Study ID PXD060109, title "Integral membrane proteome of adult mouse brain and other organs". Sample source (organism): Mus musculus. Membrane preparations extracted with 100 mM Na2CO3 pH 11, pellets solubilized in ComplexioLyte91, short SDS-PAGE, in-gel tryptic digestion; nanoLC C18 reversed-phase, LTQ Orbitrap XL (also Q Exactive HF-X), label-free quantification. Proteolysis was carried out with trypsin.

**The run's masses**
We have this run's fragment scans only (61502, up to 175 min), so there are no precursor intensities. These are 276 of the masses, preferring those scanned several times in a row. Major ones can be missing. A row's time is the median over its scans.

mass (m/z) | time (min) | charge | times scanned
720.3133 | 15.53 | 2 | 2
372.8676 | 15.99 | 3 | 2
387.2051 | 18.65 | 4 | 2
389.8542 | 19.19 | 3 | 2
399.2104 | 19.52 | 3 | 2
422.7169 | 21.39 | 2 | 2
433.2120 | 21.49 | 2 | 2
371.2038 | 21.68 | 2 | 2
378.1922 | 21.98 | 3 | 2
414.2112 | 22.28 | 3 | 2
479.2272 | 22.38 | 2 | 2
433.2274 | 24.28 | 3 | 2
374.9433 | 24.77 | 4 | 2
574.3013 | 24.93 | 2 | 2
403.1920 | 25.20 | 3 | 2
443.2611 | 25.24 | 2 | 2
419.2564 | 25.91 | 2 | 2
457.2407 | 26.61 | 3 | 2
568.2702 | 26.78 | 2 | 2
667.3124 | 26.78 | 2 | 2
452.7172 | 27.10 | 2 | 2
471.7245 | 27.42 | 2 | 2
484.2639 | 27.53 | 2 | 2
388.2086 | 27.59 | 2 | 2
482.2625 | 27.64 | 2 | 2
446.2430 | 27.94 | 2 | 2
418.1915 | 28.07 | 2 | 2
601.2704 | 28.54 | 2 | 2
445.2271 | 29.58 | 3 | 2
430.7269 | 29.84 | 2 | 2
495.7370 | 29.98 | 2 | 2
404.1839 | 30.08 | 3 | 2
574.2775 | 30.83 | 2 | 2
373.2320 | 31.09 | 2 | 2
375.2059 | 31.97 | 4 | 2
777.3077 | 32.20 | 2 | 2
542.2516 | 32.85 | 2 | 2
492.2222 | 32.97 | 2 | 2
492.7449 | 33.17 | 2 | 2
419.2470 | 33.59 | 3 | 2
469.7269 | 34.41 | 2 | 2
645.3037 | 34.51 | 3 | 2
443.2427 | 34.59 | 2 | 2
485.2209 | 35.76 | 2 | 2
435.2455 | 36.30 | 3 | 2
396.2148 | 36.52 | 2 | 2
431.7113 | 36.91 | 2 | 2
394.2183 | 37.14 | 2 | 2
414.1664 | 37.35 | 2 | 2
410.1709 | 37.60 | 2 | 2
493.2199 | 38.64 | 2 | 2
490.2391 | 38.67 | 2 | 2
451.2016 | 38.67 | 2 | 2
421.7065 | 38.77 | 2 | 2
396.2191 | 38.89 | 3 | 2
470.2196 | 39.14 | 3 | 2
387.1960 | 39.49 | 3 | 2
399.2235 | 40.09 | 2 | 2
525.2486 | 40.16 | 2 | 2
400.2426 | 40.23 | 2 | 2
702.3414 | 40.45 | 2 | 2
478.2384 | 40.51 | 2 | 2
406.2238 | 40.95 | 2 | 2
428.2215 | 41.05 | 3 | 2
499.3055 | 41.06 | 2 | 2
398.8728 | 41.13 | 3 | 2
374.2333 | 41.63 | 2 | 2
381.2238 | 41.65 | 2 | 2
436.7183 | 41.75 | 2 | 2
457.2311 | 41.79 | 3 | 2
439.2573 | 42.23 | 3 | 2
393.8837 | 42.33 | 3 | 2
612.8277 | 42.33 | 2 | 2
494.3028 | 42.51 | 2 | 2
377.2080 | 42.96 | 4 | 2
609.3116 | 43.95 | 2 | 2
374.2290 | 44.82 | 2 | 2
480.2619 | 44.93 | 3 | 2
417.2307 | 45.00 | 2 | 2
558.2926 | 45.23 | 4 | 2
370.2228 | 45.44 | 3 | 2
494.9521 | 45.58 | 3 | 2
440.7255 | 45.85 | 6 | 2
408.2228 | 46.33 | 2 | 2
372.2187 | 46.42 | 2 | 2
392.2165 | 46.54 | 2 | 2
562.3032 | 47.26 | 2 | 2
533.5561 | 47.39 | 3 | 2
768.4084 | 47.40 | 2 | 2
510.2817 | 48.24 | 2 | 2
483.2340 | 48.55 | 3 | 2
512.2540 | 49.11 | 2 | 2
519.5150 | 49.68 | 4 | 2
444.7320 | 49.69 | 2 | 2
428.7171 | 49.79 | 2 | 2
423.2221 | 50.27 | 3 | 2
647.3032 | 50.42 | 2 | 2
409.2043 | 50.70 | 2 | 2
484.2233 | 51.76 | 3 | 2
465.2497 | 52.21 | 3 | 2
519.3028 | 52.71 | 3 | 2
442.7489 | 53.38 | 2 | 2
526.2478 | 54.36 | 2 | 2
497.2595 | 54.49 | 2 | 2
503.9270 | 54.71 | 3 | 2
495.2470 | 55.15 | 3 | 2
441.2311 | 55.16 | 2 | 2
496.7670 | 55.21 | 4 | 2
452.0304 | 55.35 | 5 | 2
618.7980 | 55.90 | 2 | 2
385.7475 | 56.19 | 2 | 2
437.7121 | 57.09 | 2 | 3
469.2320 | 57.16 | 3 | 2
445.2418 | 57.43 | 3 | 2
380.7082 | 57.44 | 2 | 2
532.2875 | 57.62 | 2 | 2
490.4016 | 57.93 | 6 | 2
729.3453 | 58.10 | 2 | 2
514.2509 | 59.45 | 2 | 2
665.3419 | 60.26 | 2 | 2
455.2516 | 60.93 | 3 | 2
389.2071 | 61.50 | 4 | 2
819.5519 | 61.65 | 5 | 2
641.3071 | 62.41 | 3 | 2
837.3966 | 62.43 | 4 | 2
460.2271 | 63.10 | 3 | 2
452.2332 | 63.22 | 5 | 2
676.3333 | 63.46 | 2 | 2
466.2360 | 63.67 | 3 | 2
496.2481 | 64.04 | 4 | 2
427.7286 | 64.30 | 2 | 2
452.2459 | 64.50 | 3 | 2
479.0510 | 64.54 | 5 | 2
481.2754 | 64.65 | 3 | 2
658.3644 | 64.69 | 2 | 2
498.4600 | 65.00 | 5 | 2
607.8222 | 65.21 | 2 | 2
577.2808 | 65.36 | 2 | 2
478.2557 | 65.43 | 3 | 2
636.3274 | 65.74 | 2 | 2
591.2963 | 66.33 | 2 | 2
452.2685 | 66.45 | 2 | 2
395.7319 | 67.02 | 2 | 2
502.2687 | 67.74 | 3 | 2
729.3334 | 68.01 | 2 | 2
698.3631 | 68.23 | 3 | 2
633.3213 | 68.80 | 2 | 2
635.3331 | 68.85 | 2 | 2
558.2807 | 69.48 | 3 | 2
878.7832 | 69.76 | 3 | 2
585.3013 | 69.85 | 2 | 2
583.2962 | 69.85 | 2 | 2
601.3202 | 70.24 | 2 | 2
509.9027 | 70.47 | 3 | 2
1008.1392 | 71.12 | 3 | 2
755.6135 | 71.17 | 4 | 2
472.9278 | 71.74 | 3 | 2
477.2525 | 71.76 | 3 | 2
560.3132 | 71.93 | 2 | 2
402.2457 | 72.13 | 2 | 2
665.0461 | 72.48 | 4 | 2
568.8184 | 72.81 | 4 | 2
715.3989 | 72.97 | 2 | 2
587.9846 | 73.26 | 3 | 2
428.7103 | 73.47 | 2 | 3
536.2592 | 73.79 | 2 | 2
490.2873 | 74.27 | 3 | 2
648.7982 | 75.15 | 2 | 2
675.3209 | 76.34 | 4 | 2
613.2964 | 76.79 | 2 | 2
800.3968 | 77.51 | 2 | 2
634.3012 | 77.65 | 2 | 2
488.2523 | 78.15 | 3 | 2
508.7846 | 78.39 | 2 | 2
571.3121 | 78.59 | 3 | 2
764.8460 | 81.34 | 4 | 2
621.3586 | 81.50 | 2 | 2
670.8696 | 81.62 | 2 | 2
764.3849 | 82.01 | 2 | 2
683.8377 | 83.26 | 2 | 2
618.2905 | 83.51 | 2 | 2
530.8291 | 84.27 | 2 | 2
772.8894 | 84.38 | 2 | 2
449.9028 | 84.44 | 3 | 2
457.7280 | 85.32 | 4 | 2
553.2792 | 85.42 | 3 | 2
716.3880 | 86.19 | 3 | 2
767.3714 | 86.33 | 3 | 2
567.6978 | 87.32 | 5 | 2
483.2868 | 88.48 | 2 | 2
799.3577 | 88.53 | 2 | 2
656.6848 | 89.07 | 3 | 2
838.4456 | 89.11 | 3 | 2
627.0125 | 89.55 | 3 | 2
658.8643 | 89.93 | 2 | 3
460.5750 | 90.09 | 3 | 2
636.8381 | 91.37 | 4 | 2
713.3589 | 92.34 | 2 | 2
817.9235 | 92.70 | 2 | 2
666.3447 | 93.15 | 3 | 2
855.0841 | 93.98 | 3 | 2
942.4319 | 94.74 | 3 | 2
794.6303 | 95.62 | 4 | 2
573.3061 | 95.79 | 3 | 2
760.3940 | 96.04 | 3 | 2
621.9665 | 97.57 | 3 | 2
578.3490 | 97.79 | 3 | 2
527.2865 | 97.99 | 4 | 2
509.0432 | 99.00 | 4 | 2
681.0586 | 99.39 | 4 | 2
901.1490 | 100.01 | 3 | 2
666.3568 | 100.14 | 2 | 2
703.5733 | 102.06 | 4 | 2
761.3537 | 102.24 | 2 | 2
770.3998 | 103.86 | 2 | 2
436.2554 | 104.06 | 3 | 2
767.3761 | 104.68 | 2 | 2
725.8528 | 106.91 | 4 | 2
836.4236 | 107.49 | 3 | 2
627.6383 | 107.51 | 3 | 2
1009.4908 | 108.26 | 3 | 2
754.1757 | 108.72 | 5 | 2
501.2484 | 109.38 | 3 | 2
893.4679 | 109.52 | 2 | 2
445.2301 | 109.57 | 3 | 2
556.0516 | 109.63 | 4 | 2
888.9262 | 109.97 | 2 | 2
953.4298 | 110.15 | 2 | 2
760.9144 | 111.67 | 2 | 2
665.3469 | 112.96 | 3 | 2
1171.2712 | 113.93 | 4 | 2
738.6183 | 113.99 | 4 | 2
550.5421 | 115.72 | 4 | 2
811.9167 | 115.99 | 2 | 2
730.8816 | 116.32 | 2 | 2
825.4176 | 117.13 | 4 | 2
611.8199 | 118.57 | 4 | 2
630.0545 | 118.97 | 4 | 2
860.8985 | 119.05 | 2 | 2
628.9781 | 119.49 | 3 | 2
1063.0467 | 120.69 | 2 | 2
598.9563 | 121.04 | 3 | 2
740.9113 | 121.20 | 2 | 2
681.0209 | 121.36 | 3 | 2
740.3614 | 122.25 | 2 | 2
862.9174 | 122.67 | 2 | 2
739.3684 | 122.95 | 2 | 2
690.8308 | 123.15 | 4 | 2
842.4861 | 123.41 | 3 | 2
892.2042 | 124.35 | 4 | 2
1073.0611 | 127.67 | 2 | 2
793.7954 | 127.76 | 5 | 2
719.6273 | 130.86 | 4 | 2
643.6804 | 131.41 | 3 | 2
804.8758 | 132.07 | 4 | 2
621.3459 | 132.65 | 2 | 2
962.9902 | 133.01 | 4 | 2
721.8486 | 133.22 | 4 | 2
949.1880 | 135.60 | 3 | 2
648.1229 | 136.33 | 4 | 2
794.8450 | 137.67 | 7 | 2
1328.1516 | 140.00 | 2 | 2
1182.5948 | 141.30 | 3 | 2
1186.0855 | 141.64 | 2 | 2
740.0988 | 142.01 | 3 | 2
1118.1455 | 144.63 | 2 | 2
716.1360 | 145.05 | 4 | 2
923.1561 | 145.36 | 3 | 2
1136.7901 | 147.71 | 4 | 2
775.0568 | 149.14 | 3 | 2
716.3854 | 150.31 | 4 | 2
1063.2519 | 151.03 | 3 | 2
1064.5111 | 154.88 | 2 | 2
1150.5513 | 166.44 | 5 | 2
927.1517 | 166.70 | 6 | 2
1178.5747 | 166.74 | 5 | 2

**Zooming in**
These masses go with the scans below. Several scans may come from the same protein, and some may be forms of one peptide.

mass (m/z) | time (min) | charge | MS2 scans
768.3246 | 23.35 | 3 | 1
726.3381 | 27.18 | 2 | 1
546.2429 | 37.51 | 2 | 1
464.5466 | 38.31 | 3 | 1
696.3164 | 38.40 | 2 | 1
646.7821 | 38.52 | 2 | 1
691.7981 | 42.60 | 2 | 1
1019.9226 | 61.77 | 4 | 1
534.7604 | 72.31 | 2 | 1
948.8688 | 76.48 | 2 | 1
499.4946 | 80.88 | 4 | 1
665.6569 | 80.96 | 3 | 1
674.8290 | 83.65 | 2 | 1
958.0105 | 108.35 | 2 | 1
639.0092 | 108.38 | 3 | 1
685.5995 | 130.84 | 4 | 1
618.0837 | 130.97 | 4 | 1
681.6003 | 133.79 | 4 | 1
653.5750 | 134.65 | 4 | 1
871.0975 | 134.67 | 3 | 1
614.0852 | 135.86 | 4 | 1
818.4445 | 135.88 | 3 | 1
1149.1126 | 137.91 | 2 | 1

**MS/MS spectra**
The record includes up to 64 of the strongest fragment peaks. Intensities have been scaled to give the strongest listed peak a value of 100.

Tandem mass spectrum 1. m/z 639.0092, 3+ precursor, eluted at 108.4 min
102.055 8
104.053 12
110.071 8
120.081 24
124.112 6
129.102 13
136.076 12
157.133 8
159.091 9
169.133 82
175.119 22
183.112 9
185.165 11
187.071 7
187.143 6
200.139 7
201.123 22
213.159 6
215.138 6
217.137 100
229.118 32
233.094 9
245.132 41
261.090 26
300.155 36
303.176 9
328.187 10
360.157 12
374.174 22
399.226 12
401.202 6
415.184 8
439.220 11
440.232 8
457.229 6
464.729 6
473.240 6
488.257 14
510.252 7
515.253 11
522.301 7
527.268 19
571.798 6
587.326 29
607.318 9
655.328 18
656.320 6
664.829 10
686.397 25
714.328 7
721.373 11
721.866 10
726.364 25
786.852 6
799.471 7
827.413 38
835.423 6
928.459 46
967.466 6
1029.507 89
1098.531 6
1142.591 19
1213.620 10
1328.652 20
Labelled peaks: 928.459: b9, 827.413: b8, 300.155: b3, 587.326: y5, 686.397: y6, 175.119: y1, 488.257: y4, 415.184: int(GELD), 102.055: imm E, 714.328: b7, 799.471: y7, 510.252: b5-18, 401.202: int(GEIT), 1098.531: b11-18
Best hit: LGELDGEITSTLVVQQGR (near certain)

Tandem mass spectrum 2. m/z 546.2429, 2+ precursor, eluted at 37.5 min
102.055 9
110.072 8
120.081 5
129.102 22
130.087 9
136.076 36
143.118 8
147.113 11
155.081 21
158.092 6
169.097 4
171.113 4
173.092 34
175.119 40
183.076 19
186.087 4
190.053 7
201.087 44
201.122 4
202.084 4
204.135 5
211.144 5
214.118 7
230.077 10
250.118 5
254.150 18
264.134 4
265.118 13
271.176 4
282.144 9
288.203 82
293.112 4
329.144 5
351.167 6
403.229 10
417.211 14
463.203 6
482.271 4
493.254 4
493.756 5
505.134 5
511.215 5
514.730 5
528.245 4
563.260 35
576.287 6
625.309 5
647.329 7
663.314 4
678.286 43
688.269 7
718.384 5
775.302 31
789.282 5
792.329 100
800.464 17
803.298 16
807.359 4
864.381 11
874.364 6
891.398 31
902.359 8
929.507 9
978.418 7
Labelled peaks: 792.329: y6, 288.203: y2, 201.087: b2, 678.286: y5, 175.119: y1, 563.260: y4, 173.092: a2, 891.398: y7, 775.302: y6-17, 183.076: b2-18, 230.077: int(ND), 403.229: y3, 102.055: a1, 282.144: b3-18, 143.118: int(AV-28), 214.118: int(VN), 158.092: y1-17, 874.364: y7-17, 505.134: int(NDC[Carbamidomethyl]D), 329.144: int(VND), 511.215: b5-18, 271.176: y2-17, 202.084: int(ND-28), 171.113: int(AV)
Best hit: EAVNDC[Carbamidomethyl]DIR (near certain)
Likely interfering peptide: INGC[Carbamidomethyl]AIQC[Carbamidomethyl]R (2+), giving 647.329: y5, 807.359: y6, 864.381: y7, 978.418: y8

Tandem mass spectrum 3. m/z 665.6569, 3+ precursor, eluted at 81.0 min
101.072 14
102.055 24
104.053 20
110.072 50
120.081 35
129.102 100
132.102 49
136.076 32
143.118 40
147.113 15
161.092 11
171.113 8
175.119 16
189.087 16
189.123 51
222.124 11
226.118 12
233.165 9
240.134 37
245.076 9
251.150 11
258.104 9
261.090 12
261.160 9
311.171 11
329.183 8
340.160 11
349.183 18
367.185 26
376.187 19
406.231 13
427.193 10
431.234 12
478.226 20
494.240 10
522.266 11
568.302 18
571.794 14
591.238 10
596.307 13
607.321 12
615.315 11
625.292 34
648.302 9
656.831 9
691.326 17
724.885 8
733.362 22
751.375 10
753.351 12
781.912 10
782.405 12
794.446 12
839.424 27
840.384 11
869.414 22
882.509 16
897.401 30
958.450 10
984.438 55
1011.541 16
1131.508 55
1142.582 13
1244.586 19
Labelled peaks: 1131.508: y10, 984.438: y9, 110.072: imm H, 143.118: int(AV-28), 240.134: b2-18, 120.081: imm F, 625.292: y5, 897.401: y8, 367.185: b7-18(2+), 102.055: a1, 869.414: y16(2+), 733.362: b7-18, 478.226: y4, 1244.586: y11, 376.187: b7(2+), 349.183: y3, 691.326: y12(2+), 175.119: y1, 101.072: imm Q, 596.307: b6-18, 753.351: y6, 311.171: b3-18, 251.150: int(HL), 840.384: y7, 751.375: b7, 261.160: int(LF), 233.165: int(LF-28), 171.113: int(AV), 329.183: b3
Best hit: EKADAVHLFSGSQFESSR (near certain)

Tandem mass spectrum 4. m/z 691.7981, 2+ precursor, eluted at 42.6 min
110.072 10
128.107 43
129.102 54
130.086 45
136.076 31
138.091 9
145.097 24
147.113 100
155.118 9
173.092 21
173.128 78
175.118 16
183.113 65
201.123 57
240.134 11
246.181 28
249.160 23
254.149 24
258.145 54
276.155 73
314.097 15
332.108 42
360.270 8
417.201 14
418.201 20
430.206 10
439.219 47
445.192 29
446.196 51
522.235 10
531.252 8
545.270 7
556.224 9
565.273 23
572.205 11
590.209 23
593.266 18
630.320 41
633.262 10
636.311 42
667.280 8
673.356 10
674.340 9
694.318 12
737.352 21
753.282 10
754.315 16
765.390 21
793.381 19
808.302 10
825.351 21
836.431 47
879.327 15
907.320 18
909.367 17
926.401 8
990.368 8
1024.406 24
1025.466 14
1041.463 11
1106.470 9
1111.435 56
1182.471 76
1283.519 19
Labelled peaks: 147.113: y1, 173.128: a2, 1182.471: y9, 276.155: y2, 183.113: b2-18, 201.123: b2, 1111.435: y8, 129.102: y1-18, 258.145: y2-18, 439.219: y3, 130.086: y1-17, 630.320: b6, 136.076: imm Y, 145.097: int(TA-28), 254.149: b3-18, 1024.406: y7, 590.209: y4, 173.092: int(TA), 765.390: a7, 793.381: b7, 1283.519: y10, 572.205: y4-18, 430.206: int(ASDR), 753.282: y5, 633.262: y10-18(2+), 556.224: y8(2+)
Best hit: VTASDRYC[Trioxidation]YEK (very likely)

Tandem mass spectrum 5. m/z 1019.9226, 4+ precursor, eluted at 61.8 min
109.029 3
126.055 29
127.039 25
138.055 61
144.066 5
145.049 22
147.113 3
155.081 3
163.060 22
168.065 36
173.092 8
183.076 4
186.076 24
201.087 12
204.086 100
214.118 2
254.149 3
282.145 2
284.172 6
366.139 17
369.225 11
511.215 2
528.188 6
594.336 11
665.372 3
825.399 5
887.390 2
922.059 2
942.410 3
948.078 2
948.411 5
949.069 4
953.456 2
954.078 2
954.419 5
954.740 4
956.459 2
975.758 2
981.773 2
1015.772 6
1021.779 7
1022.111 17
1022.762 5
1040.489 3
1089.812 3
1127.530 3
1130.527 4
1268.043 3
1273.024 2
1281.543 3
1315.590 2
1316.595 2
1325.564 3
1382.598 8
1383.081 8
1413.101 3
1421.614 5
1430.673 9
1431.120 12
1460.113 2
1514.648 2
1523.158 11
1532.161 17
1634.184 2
Labelled peaks: 204.086: HexNAc oxonium, 138.055: HexNAc fragment oxonium, 168.065: HexNAc-2H2O oxonium, 186.076: HexNAc-H2O oxonium, 366.139: HexHexNAc oxonium, 1532.161: Y1(2+), 1022.111: Y1(3+) isotope, 201.087: b2, 594.336: y5, 173.092: a2, 1021.779: Y1(3+), 528.188: Hex2HexNAc oxonium, 284.172: y2, 954.419: Y0(3+) isotope, 144.066: HexNAc fragment oxonium, 825.399: y7, 183.076: b2-18, 665.372: y6, 1281.543: y12-17, 1040.489: y9, 1127.530: y10, 147.113: y1, 511.215: b5-18, 954.078: Y0(3+), 282.145: b3-18, 887.390: y23(3+), 214.118: int(VN), 953.456: y8, 1316.595: b11 isotope, 1315.590: b11
Best hit: EAVNDC[Carbamidomethyl]DIREIC[Carbamidomethyl]SGNSSQC[Carbamidomethyl]APNVHK + an N-glycan of composition HexNAc2Hex5 (+1216.423 Da) (site open) (very likely)

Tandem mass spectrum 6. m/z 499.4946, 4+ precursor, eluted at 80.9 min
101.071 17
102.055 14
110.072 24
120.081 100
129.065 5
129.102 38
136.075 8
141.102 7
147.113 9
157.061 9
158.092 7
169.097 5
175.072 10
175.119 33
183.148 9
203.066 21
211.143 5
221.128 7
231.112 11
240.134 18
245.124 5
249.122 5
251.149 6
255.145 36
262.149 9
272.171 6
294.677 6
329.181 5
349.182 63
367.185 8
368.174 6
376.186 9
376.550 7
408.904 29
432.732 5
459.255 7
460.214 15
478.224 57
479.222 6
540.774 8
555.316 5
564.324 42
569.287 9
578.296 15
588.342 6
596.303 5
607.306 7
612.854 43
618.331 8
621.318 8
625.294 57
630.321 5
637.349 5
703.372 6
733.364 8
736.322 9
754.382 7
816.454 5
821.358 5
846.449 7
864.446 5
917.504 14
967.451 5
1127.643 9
Same neutral mass as scan 3, in a different charge state and at about the same time. Recurring here: that scan's b3, b7(2+), y1, y3, y4 and y5.
Labelled peaks: 120.081: imm F, 349.182: y3, 625.294: y5, 478.224: y4, 175.119: y1, 110.072: imm H, 240.134: b2-18, 101.071: imm Q, 578.296: b11(2+), 460.214: y4-18, 102.055: a1, 175.072: int(SS), 376.186: b7(2+), 157.061: int(SS-18), 736.322: y6-17, 262.149: y2, 569.287: b11-18(2+), 733.364: b7-18, 367.185: b7-18(2+), 540.774: b10-18(2+), 158.092: y1-17, 846.449: b8-18, 251.149: int(HL), 368.174: y6-18(2+), 432.732: b8(2+), 249.122: b5-18(2+), 329.181: b3, 245.124: y2-17, 864.446: b8, 596.303: b6-18
Best hit: EKADAVHLFSGSQFESSR (near certain)

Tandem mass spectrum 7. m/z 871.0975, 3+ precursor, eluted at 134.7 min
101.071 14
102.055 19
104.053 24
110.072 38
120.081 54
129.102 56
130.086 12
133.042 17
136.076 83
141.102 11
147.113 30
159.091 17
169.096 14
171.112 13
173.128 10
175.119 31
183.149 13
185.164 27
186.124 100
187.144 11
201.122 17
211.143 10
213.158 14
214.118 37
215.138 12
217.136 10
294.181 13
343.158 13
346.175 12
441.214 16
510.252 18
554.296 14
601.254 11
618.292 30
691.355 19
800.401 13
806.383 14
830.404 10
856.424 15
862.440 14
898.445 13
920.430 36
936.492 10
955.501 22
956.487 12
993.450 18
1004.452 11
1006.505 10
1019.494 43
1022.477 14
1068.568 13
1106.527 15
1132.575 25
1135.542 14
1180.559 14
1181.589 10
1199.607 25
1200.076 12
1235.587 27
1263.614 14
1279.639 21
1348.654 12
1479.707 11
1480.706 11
Labelled peaks: 186.124: a2, 136.076: imm Y, 129.102: y1-18, 120.081: imm F, 1019.494: y8, 110.072: imm H, 214.118: b2, 920.430: y7, 618.292: b10(2+), 147.113: y1, 1235.587: b10, 185.164: int(IV-28), 1132.575: y9, 1199.607: y19(2+), 104.053: imm M, 955.501: y15(2+), 102.055: imm E, 691.355: y5, 993.450: b8, 510.252: y8(2+), 441.214: y3, 856.424: y7-64, 1106.527: b9, 554.296: y4, 806.383: y6, 1263.614: y10, 213.158: int(IV), 343.158: b3, 294.181: y2, 1348.654: b11, 130.086: y1-17, 1480.706: b12 isotope, 1479.707: b12, 601.254: b5, 830.404: b7
Best hit: NVEEETKYIELMIVNDHLM[Oxidation]FK (near certain)

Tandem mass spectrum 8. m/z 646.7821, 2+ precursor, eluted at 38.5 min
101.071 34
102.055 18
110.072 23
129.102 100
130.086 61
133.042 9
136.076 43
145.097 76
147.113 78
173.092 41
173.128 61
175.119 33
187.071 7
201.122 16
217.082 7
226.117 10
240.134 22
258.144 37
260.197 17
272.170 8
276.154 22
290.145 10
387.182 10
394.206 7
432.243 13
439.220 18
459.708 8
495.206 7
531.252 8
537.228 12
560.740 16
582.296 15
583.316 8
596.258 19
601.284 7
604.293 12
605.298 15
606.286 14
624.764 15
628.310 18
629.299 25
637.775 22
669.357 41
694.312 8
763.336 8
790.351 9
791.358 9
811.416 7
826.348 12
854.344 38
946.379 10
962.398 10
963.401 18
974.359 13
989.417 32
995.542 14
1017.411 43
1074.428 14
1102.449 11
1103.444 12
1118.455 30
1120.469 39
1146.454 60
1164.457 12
Relative to scan 4, this peptide measures about 90.03 Da lighter. The peaks in common include that scan's y1, y2 and y3.
Labelled peaks: 129.102: y1-18, 147.113: y1, 145.097: a2, 130.086: y1-17, 1146.454: b9, 1017.411: b8, 136.076: imm Y, 173.092: b2, 1120.469: y8, 854.344: b7, 258.144: y2-18, 989.417: a8, 1118.455: a9, 637.775: precursor-18(2+), 276.154: y2, 596.258: y9(2+), 439.220: y3, 102.055: imm E, 560.740: y8(2+), 826.348: a7, 1103.444: y8-17, 1102.449: y8-18, 133.042: imm C(cam), 531.252: b5, 459.708: y6(2+), 694.312: b6
Best hit: TASDRYC[Carbamidomethyl]YEK (near certain)

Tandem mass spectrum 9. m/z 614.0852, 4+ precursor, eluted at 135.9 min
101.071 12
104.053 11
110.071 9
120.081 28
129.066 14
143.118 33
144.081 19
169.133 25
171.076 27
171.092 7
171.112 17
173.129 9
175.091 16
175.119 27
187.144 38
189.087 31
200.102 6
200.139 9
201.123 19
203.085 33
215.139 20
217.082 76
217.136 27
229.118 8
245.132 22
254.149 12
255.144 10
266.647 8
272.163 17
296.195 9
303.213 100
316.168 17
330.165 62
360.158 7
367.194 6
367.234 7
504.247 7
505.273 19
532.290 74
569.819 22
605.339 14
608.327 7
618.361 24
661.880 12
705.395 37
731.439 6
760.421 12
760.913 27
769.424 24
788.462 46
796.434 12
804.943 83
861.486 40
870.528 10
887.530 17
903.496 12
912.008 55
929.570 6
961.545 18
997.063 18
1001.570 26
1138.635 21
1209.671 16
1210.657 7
Labelled peaks: 303.213: y2, 804.943: y15(2+), 217.082: b2, 330.165: b3, 912.008: y17(2+), 788.462: y7, 861.486: y16(2+), 187.144: int(TL-28), 705.395: y13(2+), 203.085: int(MA), 143.118: int(AV-28), 189.087: a2, 760.913: y14-17(2+), 175.119: y1, 217.136: int(LM-28), 1001.570: y9, 769.424: y14(2+), 618.361: y5, 245.132: int(LM), 569.819: y10(2+), 1138.635: y10, 215.139: int(TL), 505.273: y4, 201.123: int(VT), 961.545: y18(2+), 997.063: y19(2+), 316.168: int(LMA), 171.112: int(AV), 272.163: int(AVT), 887.530: y8, 175.091: int(MA-28), 1209.671: y11, 605.339: y11(2+), 661.880: y12(2+), 101.071: imm Q, 254.149: int(AVT-18), 796.434: y15-17(2+), 903.496: y17-17(2+), 104.053: imm M, 173.129: int(VT-28), 110.071: imm H, 229.118: int(DL), 360.158: int(DLM), 731.439: y6, 200.102: int(AQ)
Best hit: TDLMAVTLAQSLAHNVGIISDKR (near certain)

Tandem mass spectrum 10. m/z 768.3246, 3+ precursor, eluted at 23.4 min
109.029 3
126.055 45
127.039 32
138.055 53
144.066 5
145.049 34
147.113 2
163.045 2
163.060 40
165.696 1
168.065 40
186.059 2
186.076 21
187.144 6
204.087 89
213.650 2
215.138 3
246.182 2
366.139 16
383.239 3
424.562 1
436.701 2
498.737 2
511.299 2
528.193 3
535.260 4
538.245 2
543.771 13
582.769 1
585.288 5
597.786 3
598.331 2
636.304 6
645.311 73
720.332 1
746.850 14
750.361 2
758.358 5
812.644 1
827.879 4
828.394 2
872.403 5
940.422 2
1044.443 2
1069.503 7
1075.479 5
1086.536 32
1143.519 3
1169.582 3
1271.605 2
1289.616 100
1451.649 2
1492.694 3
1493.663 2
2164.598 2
Labelled peaks: 1289.616: Y1, 204.087: HexNAc oxonium, 645.311: Y1(2+), 138.055: HexNAc fragment oxonium, 168.065: HexNAc-2H2O oxonium, 1086.536: Y0, 186.076: HexNAc-H2O oxonium, 366.139: HexHexNAc oxonium, 746.850: Y2(2+), 543.771: Y0(2+), 187.144: a2, 144.066: HexNAc fragment oxonium, 872.403: y8, 758.358: y7, 827.879: Y3(2+), 215.138: b2, 528.193: Hex2HexNAc oxonium, 1492.694: Y2, 383.239: y3, 147.113: y1, 940.422: b9, 246.182: y2, 436.701: y8(2+), 598.331: y6, 511.299: y5
Best hit: TLN[Glycan:HexNAc2Hex5]C[Carbamidomethyl]SGAHVK (very likely)

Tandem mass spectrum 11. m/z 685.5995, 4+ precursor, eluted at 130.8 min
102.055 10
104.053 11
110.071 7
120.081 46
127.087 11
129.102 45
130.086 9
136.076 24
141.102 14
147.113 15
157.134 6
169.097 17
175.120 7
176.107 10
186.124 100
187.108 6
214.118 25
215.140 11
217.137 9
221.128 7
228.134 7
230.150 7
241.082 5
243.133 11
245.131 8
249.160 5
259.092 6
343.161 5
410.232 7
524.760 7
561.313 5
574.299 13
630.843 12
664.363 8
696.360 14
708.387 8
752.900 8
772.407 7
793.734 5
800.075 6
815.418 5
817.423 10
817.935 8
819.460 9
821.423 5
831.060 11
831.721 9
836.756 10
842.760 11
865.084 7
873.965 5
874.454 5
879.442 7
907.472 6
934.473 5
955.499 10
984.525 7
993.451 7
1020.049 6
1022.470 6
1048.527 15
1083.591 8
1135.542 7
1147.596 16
Compared with scan 7, this peptide measures about 128.10 Da heavier. Shared peaks include scan 7's b2, b3, b8 and y1. Shifted by that mass, divided by the ion's charge: scan 7's y5 to 819.460 (y6 here), y6 to 934.473 (y7 here), y7 to 1048.527 (y8 here), y8 to 1147.596 (y9 here), y8(2+) to 574.299 (y9(2+) here).
Labelled peaks: 186.124: a2, 120.081: imm F, 129.102: y1-18, 214.118: b2, 136.076: imm Y, 1147.596: y9, 1048.527: y8, 147.113: y1, 696.360: y11(2+), 574.299: y9(2+), 630.843: y10(2+), 842.760: y20(3+), 215.140: int(IE-28), 243.133: int(IE), 104.053: imm M, 102.055: imm E, 955.499: y15(2+), 817.423: y13(2+), 217.137: int(LM-28), 130.086: y1-17, 819.460: y6, 664.363: y11-64(2+), 752.900: y12(2+), 245.131: int(LM), 1083.591: y9-64, 410.232: y6(2+), 993.451: b8, 228.134: y5(3+), 865.084: b21(3+), 984.525: y8-64, 110.071: imm H, 524.760: y8(2+), 230.150: int(TK), 259.092: int(EE), 241.082: int(EE-18), 934.473: y7, 873.965: y14(2+), 343.161: b3
Best hit: NVEEETKYIELMIVNDHLM[Oxidation]FKK (near certain)

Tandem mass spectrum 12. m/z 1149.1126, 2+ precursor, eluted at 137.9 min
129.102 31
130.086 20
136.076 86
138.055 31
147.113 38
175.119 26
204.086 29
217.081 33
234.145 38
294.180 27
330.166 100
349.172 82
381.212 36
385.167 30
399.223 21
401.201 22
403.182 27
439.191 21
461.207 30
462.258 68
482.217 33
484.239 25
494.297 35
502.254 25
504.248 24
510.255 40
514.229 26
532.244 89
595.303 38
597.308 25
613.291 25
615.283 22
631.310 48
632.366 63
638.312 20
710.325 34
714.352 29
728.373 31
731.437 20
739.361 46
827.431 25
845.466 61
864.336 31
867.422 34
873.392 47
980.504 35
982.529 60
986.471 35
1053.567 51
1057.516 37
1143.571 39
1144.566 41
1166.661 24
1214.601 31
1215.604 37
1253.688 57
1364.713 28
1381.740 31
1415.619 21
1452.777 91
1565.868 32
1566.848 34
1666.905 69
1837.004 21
Against scan 9, this peptide measures about 156.10 Da lighter. Shared peaks include scan 9's b2 and b3. Moved by the same mass: that scan's y2 to 147.113 (y1 here), y4 to 349.172 (y3 here), y5 to 462.258 (y4 here), y7 to 632.366 (y6 here), y8 to 731.437 (y7 here).
Labelled peaks: 330.166: b3, 532.244: b5, 349.172: y3, 1666.905: y16, 462.258: y4, 632.366: y6, 845.466: y8, 982.529: y9, 1253.688: y12, 1053.567: y10, 631.310: b6, 147.113: y1, 217.081: b2, 1565.868: y15, 129.102: y1-18, 1381.740: y13, 461.207: b4, 714.352: b7-18, 1364.713: y13-17, 514.229: b5-18, 827.431: b8-18, 504.248: a5, 1166.661: y11, 1837.004: y18, 731.437: y7, 130.086: y1-17
Best hit: TDLMAVTLAQSLAHNVGIISDK (near certain)

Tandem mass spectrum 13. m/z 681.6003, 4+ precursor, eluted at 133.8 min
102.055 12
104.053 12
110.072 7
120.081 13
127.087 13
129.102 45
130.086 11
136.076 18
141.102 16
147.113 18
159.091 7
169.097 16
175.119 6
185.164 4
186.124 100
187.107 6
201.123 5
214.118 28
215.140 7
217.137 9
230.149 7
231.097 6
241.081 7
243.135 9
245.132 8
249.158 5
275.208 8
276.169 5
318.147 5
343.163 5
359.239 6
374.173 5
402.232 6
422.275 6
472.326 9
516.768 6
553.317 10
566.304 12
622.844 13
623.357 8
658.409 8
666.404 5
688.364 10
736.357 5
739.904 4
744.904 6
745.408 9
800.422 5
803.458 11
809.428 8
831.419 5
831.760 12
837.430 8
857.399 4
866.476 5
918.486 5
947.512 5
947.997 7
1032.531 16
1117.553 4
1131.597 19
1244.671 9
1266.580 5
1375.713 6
Against scan 11, this peptide measures about 16.00 Da lighter. The peaks in common include scan 11's b2, b3 and y1. Moved by the same mass, divided by the ion's charge: that scan's y6 to 803.458, y6(2+) to 402.232, y7 to 918.486, y8 to 1032.531, y8(2+) to 516.768.
Labelled peaks: 186.124: a2, 129.102: y1-18, 214.118: b2, 1131.597: y9, 136.076: imm Y, 147.113: y1, 1032.531: y8, 622.844: y10(2+), 120.081: imm F, 102.055: imm E, 566.304: y9(2+), 104.053: imm M, 130.086: y1-17, 803.458: y6, 688.364: y11(2+), 553.317: y4, 243.135: int(IE), 745.408: y12(2+) isotope, 217.137: int(LM-28), 1244.671: y10, 837.430: y20(3+), 809.428: y13(2+), 275.208: y2, 245.132: int(LM), 110.072: imm H, 215.140: int(IE-28), 230.149: int(TK), 231.097: int(ET), 422.275: y3, 1375.713: y11, 744.904: y12(2+), 402.232: y6(2+), 516.768: y8(2+), 343.163: b3, 800.422: y13-18(2+), 276.169: int(FK), 918.486: y7, 666.404: y5, 374.173: int(ELM)
Best hit: NVEEETKYIELMIVNDHLMFKK (near certain)

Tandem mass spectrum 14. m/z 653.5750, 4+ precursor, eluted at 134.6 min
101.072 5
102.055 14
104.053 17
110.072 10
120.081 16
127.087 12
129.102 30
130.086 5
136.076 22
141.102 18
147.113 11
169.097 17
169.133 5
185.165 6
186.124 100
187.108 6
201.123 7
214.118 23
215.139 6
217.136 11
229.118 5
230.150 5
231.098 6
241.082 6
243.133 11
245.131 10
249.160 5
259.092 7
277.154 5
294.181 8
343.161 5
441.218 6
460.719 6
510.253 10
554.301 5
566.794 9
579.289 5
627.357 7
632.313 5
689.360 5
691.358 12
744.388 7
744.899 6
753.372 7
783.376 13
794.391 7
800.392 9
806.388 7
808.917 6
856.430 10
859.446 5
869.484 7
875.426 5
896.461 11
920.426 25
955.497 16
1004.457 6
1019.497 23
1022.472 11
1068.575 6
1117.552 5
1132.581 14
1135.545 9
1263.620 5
Same neutral mass as scan 7, at another charge and at about the same time. The peaks in common include scan 7's y5, y6, y7, y8, y8(2+), y9, y10 and y15(2+).
Labelled peaks: 186.124: a2, 129.102: y1-18, 920.426: y7, 1019.497: y8, 214.118: b2, 136.076: imm Y, 104.053: imm M, 120.081: imm F, 955.497: y15(2+), 102.055: imm E, 1132.581: y9, 691.358: y5, 147.113: y1, 243.133: int(IE), 217.136: int(LM-28), 856.430: y7-64, 510.253: y8(2+), 110.072: imm H, 245.131: int(LM), 566.794: y9(2+), 294.181: y2, 806.388: y6, 753.372: y12(2+), 201.123: int(VE-28), 627.357: y5-64, 259.092: int(EE), 215.139: int(IE-28), 241.082: int(EE-18), 231.098: int(ET), 1068.575: y9-64, 441.218: y3, 460.719: y7(2+), 554.301: y4, 1263.620: y10, 632.313: y10(2+), 130.086: y1-17, 343.161: b3, 229.118: int(VE), 277.154: y2-17, 230.150: int(TK)
Best hit: NVEEETKYIELMIVNDHLM[Oxidation]FK (near certain)

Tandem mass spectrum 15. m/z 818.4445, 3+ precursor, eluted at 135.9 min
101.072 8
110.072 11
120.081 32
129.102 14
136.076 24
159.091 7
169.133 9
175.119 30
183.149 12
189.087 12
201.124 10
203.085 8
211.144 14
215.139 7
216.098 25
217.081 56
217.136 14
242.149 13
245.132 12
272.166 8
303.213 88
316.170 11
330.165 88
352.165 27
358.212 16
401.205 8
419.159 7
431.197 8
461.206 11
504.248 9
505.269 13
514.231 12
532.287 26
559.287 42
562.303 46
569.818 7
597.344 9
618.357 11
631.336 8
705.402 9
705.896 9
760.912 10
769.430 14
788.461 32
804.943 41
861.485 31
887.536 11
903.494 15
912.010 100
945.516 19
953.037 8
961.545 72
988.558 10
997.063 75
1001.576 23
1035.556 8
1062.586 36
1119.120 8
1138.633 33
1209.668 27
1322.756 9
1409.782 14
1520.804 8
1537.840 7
Same neutral mass as scan 9, at another charge and at about the same time. Recurring here: scan 9's y11, y13(2+), y14(2+), y15(2+), y16(2+), y17(2+), y18(2+) and y19(2+).
Labelled peaks: 912.010: y17(2+), 303.213: y2, 330.165: b3, 997.063: y19(2+), 961.545: y18(2+), 217.081: b2, 804.943: y15(2+), 1062.586: y20(2+), 1138.633: y10, 788.461: y7, 861.485: y16(2+), 175.119: y1, 1209.668: y11, 216.098: int(QS), 1001.576: y9, 903.494: y17-17(2+), 769.430: y14(2+), 1409.782: y13, 217.136: int(LM-28), 505.269: y4, 245.132: int(LM), 514.231: b5-18, 189.087: a2, 618.357: y5, 887.536: y8, 461.206: b4, 110.072: imm H, 316.170: int(LMA), 201.124: int(VT), 760.912: y14-17(2+), 988.558: y19-17(2+), 705.402: y13(2+), 1322.756: y12, 953.037: y18-17(2+), 431.197: int(DLMA), 101.072: imm Q, 1520.804: y14-17, 1119.120: y21(2+), 203.085: int(MA), 215.139: int(TL), 1537.840: y14, 569.818: y10(2+)
Best hit: TDLMAVTLAQSLAHNVGIISDKR (near certain)

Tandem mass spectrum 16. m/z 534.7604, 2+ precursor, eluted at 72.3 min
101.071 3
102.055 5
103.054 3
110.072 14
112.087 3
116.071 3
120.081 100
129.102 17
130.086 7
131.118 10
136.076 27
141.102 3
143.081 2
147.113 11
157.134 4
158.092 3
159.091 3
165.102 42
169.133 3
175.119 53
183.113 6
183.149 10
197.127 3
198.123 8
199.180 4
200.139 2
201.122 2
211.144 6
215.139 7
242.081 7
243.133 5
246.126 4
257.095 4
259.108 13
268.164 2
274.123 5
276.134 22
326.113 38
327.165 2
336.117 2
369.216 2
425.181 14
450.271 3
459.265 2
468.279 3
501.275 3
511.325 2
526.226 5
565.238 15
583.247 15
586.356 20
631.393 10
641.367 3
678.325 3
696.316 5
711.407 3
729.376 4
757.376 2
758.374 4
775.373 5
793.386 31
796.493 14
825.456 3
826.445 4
Labelled peaks: 120.081: imm F, 175.119: y1, 326.113: y2, 793.386: y7, 276.134: b2, 565.238: y5-18, 583.247: y5, 425.181: y3, 259.108: b2-17, 183.149: int(PL-28), 211.144: int(PL), 183.113: int(TV-18), 526.226: y4, 775.373: y7-18, 112.087: imm R-17, 158.092: y1-17, 101.071: imm Q, 678.325: y6-18, 468.279: int(PLGTV), 201.122: int(TV), 268.164: int(PLG)
Best hit: FQPLGTVC[Trioxidation]R (very likely)

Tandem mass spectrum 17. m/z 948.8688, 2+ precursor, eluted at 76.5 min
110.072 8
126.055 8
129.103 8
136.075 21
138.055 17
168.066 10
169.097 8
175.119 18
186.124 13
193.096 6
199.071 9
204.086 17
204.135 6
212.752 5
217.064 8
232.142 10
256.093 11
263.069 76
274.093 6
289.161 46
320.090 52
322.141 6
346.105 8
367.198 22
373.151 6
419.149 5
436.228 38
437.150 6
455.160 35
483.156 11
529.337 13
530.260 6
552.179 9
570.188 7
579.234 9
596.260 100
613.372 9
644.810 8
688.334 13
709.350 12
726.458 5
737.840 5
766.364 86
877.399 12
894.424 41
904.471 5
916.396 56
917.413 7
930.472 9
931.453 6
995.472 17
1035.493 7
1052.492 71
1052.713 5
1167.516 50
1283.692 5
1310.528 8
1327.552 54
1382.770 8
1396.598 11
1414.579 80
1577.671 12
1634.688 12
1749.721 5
Labelled peaks: 596.260: y5, 766.364: y7, 1414.579: y13, 263.069: b2, 1052.492: y10, 1327.552: y12, 320.090: b3, 1167.516: y11, 289.161: y3, 894.424: y8, 436.228: y4, 455.160: a4, 136.075: imm Y, 175.119: y1, 995.472: y9, 709.350: y6, 877.399: y8-17, 1634.688: y15, 483.156: b4, 256.093: b3-64, 232.142: y2, 579.234: y5-17, 199.071: b2-64, 552.179: b5-18, 1310.528: y12-17, 570.188: b5
Best hit: M[Oxidation]DGYSC[Carbamidomethyl]DGTQGIC[Carbamidomethyl]FGGR (near certain)

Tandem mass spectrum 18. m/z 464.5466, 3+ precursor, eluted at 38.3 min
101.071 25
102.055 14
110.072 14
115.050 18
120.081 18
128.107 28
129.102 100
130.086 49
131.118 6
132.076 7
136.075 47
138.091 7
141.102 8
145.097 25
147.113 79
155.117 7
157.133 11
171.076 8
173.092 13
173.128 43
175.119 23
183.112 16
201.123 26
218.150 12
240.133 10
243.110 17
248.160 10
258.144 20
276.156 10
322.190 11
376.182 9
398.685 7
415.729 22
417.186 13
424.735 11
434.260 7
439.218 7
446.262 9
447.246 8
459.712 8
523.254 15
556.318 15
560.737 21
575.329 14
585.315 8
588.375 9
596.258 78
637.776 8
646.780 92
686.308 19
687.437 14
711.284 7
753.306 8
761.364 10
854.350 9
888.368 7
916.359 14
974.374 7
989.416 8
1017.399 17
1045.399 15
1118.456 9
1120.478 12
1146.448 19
Against scan 4, this peptide measures about 9.04 Da heavier. The peaks in common include scan 4's b2, y1, y2 and y3. Moved by the same mass, divided by the ion's charge: that scan's y8 to 1120.478, y8(2+) to 560.737.
Labelled peaks: 129.102: y1-18, 646.780: y10(2+), 147.113: y1, 596.258: y9(2+), 130.086: y1-17, 136.075: imm Y, 173.128: a2, 201.123: b2, 145.097: int(TA-28), 560.737: y8(2+), 258.144: y2-18, 183.112: b2-18, 102.055: imm E, 173.092: int(TA), 1120.478: y8, 276.156: y2, 637.776: y10-18(2+), 459.712: y6(2+), 439.218: y3
Best hit: VTASDRYC[Carbamidomethyl]YEK (near certain)

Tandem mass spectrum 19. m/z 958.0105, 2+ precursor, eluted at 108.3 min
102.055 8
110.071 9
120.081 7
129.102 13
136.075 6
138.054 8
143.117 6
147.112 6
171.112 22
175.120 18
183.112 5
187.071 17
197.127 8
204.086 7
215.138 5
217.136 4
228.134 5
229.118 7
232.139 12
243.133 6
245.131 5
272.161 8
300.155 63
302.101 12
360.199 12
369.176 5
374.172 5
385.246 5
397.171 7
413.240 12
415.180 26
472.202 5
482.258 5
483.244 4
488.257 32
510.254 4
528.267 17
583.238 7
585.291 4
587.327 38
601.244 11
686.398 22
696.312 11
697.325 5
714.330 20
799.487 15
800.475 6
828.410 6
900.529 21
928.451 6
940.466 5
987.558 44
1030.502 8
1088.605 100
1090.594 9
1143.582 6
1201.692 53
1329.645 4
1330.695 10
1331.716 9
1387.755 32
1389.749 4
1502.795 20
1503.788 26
The same neutral mass as scan 1, at another charge and at about the same time. The peaks in common include that scan's b3, b7, b9, y1, y4, y5, y6 and y7.
Labelled peaks: 1088.605: y10, 300.155: b3, 1201.692: y11, 987.558: y9, 587.327: y5, 488.257: y4, 1387.755: y13, 415.180: int(GELD), 1503.788: y14 isotope, 686.398: y6, 171.112: b2, 900.529: y8, 1502.795: y14, 714.330: b7, 175.120: y1, 187.071: int(GE), 528.267: b5, 799.487: y7, 232.139: y2, 360.199: y3, 302.101: int(DGE), 413.240: b4, 696.312: b7-18, 102.055: imm E, 272.161: a3, 197.127: int(IT-18), 229.118: int(LD), 243.133: int(EL), 143.117: a2, 928.451: b9, 228.134: int(VQ), 215.138: int(IT), 385.246: a4, 510.254: b5-18, 585.291: b6
Best hit: LGELDGEITSTLVVQQGR (near certain)

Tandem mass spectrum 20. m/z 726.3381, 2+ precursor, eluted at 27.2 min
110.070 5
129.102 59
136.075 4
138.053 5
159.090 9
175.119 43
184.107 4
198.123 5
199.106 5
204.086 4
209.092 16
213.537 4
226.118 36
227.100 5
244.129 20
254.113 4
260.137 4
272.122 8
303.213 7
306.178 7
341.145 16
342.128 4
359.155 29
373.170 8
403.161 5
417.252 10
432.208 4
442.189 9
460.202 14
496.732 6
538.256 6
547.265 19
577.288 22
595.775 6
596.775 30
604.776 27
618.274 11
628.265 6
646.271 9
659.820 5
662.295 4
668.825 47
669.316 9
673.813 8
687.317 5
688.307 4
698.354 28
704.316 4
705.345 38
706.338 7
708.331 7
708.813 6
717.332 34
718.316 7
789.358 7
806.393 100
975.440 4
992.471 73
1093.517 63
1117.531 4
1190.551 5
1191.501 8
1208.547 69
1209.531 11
Labelled peaks: 806.393: y6, 992.471: y7, 1208.547: y9, 1093.517: y8, 668.825: y10(2+), 175.119: y1, 705.345: y5, 226.118: b2-18, 717.332: precursor-18(2+), 359.155: b3, 604.776: y9(2+), 577.288: y4, 244.129: b2, 547.265: y8(2+), 341.145: b3-18, 460.202: b4, 417.252: y3, 442.189: b4-18, 159.090: imm W, 303.213: y2, 789.358: y6-17, 595.775: y9-18(2+), 538.256: y8-18(2+), 628.265: b5-18, 659.820: y10-18(2+), 227.100: b2-17, 403.161: int(DTW), 342.128: b3-17, 975.440: y7-17, 432.208: a4
Best hit: DKDTWTQC[Carbamidomethyl]NKR (near certain)

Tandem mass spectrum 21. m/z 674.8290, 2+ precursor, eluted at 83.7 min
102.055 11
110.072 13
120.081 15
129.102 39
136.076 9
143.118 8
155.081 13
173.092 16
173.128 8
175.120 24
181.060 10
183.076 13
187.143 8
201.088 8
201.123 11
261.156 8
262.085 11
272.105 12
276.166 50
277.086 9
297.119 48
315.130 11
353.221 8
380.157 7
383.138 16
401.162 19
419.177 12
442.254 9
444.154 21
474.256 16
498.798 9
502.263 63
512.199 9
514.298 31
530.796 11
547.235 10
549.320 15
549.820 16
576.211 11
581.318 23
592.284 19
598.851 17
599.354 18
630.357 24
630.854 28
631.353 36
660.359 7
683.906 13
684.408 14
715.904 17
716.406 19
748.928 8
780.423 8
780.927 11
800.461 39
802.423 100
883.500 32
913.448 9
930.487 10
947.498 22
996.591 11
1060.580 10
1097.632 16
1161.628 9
Labelled peaks: 802.423: y7, 175.120: y1, 401.162: b3-18, 592.284: y5, 120.081: imm F, 419.177: b3, 272.105: b2, 547.235: b4, 930.487: y8, 913.448: y8-17
Best hit: C[Pyro-carbamidomethyl]KFQPLGTVC[Carbamidomethyl]R (likely)

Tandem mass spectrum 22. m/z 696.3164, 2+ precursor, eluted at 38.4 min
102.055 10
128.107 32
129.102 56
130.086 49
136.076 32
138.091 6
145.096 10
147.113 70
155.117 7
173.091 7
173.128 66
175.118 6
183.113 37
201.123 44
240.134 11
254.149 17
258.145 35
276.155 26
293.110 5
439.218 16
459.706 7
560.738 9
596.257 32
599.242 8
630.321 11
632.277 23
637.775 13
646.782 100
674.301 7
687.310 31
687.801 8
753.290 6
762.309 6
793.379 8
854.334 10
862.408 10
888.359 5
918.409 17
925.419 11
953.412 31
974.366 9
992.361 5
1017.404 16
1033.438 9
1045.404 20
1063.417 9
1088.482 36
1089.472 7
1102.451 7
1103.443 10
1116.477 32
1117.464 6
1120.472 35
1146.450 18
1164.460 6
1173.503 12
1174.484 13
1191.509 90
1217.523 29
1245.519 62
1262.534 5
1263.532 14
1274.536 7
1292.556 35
Same neutral mass as scan 18, at another charge and at about the same time. Recurring here: scan 18's y1, y2, y3, y6(2+), y8, y8(2+), y9(2+) and y10(2+).
Labelled peaks: 646.782: y10(2+), 1191.509: y9, 147.113: y1, 173.128: a2, 1245.519: b10, 129.102: y1-18, 130.086: y1-17, 201.123: b2, 183.113: b2-18, 1088.482: a9, 1292.556: y10, 258.145: y2-18, 1120.472: y8, 136.076: imm Y, 1116.477: b9, 596.257: y9(2+), 687.310: precursor-18(2+), 953.412: b8, 1217.523: a10, 276.155: y2, 254.149: b3-18, 918.409: y6, 439.218: y3, 1174.484: y9-17, 637.775: y10-18(2+), 1173.503: y9-18, 925.419: a8, 630.321: b6, 1103.443: y8-17, 102.055: imm E, 145.096: int(TA-28), 560.738: y8(2+), 1033.438: y7, 687.801: precursor-17(2+), 793.379: b7, 459.706: y6(2+), 173.091: int(TA), 1102.451: y8-18, 1274.536: y10-18, 762.309: y5, 293.110: int(YE)
Best hit: VTASDRYC[Carbamidomethyl]YEK (near certain)

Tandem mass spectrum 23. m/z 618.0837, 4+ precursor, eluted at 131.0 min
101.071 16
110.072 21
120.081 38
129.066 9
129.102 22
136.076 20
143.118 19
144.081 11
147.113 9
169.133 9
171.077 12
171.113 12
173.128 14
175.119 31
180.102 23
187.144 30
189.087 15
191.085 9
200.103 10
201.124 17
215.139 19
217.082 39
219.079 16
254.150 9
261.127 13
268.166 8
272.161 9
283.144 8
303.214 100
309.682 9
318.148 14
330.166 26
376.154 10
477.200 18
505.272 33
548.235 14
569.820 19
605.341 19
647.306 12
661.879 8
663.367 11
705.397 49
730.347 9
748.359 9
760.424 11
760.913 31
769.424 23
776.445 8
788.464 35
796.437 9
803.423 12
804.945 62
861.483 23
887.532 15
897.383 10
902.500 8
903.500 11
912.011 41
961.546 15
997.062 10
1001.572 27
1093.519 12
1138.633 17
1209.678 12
Against scan 9, the neutral mass is about 15.99 Da heavier. The peaks in common include that scan's y12(2+), y13(2+), y14(2+), y15(2+), y16(2+), y17(2+), y18(2+) and y19(2+).
Labelled peaks: 303.214: y2, 804.945: y15(2+), 705.397: y13(2+), 912.011: y17(2+), 217.082: b2, 788.464: y7, 505.272: y4, 175.119: y1, 760.913: y14-17(2+), 187.144: int(TL-28), 1001.572: y9, 330.166: b3, 769.424: y14(2+), 861.483: y16(2+), 110.072: imm H, 569.820: y10(2+), 605.341: y11(2+), 215.139: int(TL), 143.118: int(AV-28), 477.200: b4, 1138.633: y10, 201.124: int(VT), 101.071: imm Q, 219.079: int(M[Oxidation]A), 887.532: y8, 189.087: a2, 961.546: y18(2+), 173.128: int(VT-28), 548.235: b5, 318.148: int(M[Oxidation]AV), 261.127: int(LM[Oxidation]), 1209.678: y11, 171.113: int(AV), 647.306: b6, 760.424: y14-18(2+), 903.500: y17-17(2+), 376.154: int(DLM[Oxidation]), 997.062: y19(2+), 200.103: int(AQ), 748.359: b7, 796.437: y15-17(2+), 272.161: int(AVT), 730.347: b7-18, 191.085: int(M[Oxidation]A-28), 309.682: y5(2+), 254.150: int(AVT-18), 661.879: y12(2+)
Best hit: TDLM[Oxidation]AVTLAQSLAHNVGIISDKR (near certain)

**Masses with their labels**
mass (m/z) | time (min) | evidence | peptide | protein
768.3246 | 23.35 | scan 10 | TLN[Glycan:HexNAc2Hex5]C[Carbamidomethyl]SGAHVK | Adam22
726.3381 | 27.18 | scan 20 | DKDTWTQC[Carbamidomethyl]NKR | Adam22
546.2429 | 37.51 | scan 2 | EAVNDC[Carbamidomethyl]DIR | Adam22
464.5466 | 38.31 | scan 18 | VTASDRYC[Carbamidomethyl]YEK | Adam22
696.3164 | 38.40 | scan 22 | VTASDRYC[Carbamidomethyl]YEK | Adam22
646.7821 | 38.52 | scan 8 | TASDRYC[Carbamidomethyl]YEK | Adam22
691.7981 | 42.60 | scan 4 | VTASDRYC[Trioxidation]YEK | Adam22
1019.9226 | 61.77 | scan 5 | EAVNDC[Carbamidomethyl]DIREIC[Carbamidomethyl]SGNSSQC[Carbamidomethyl]APNVHK and an N-glycan of composition HexNAc2Hex5 (+1216.423 Da), position not fixed by the fragments | Adam22
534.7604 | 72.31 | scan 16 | FQPLGTVC[Trioxidation]R | Adam22
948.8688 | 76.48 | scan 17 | M[Oxidation]DGYSC[Carbamidomethyl]DGTQGIC[Carbamidomethyl]FGGR | Adam22
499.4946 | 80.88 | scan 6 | EKADAVHLFSGSQFESSR | Adam22
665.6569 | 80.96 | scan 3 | EKADAVHLFSGSQFESSR | Adam22
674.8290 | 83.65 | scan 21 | C[Pyro-carbamidomethyl]KFQPLGTVC[Carbamidomethyl]R (uncertain) | Adam22, if the peptide is right
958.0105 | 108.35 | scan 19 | LGELDGEITSTLVVQQGR | Adam22
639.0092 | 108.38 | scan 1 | LGELDGEITSTLVVQQGR | Adam22
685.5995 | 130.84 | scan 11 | NVEEETKYIELMIVNDHLM[Oxidation]FKK | Adam22
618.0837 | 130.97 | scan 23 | TDLM[Oxidation]AVTLAQSLAHNVGIISDKR | Adam22
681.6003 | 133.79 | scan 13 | NVEEETKYIELMIVNDHLMFKK | Adam22
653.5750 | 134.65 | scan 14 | NVEEETKYIELMIVNDHLM[Oxidation]FK | Adam22
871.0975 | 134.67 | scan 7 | NVEEETKYIELMIVNDHLM[Oxidation]FK | Adam22
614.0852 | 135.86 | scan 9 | TDLMAVTLAQSLAHNVGIISDKR | Adam22
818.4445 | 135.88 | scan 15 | TDLMAVTLAQSLAHNVGIISDKR | Adam22
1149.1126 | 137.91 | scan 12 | TDLMAVTLAQSLAHNVGIISDK | Adam22

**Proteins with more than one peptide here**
- Scans 1, 2, 3, 4, 5, 6, 7, 8, 9, 10, 11, 12, 13, 14, 15, 16, 17, 18, 19, 20, 22 and 23: 14 peptides of Disintegrin and metalloproteinase domain-containing protein 22 (Adam22, Q9R1V6). These scans cover residues 231-252, 320-337, 361-383, 494-544, 560-570, 584-594 and 612-639 of its 904 residues. Scan 21 may belong here too.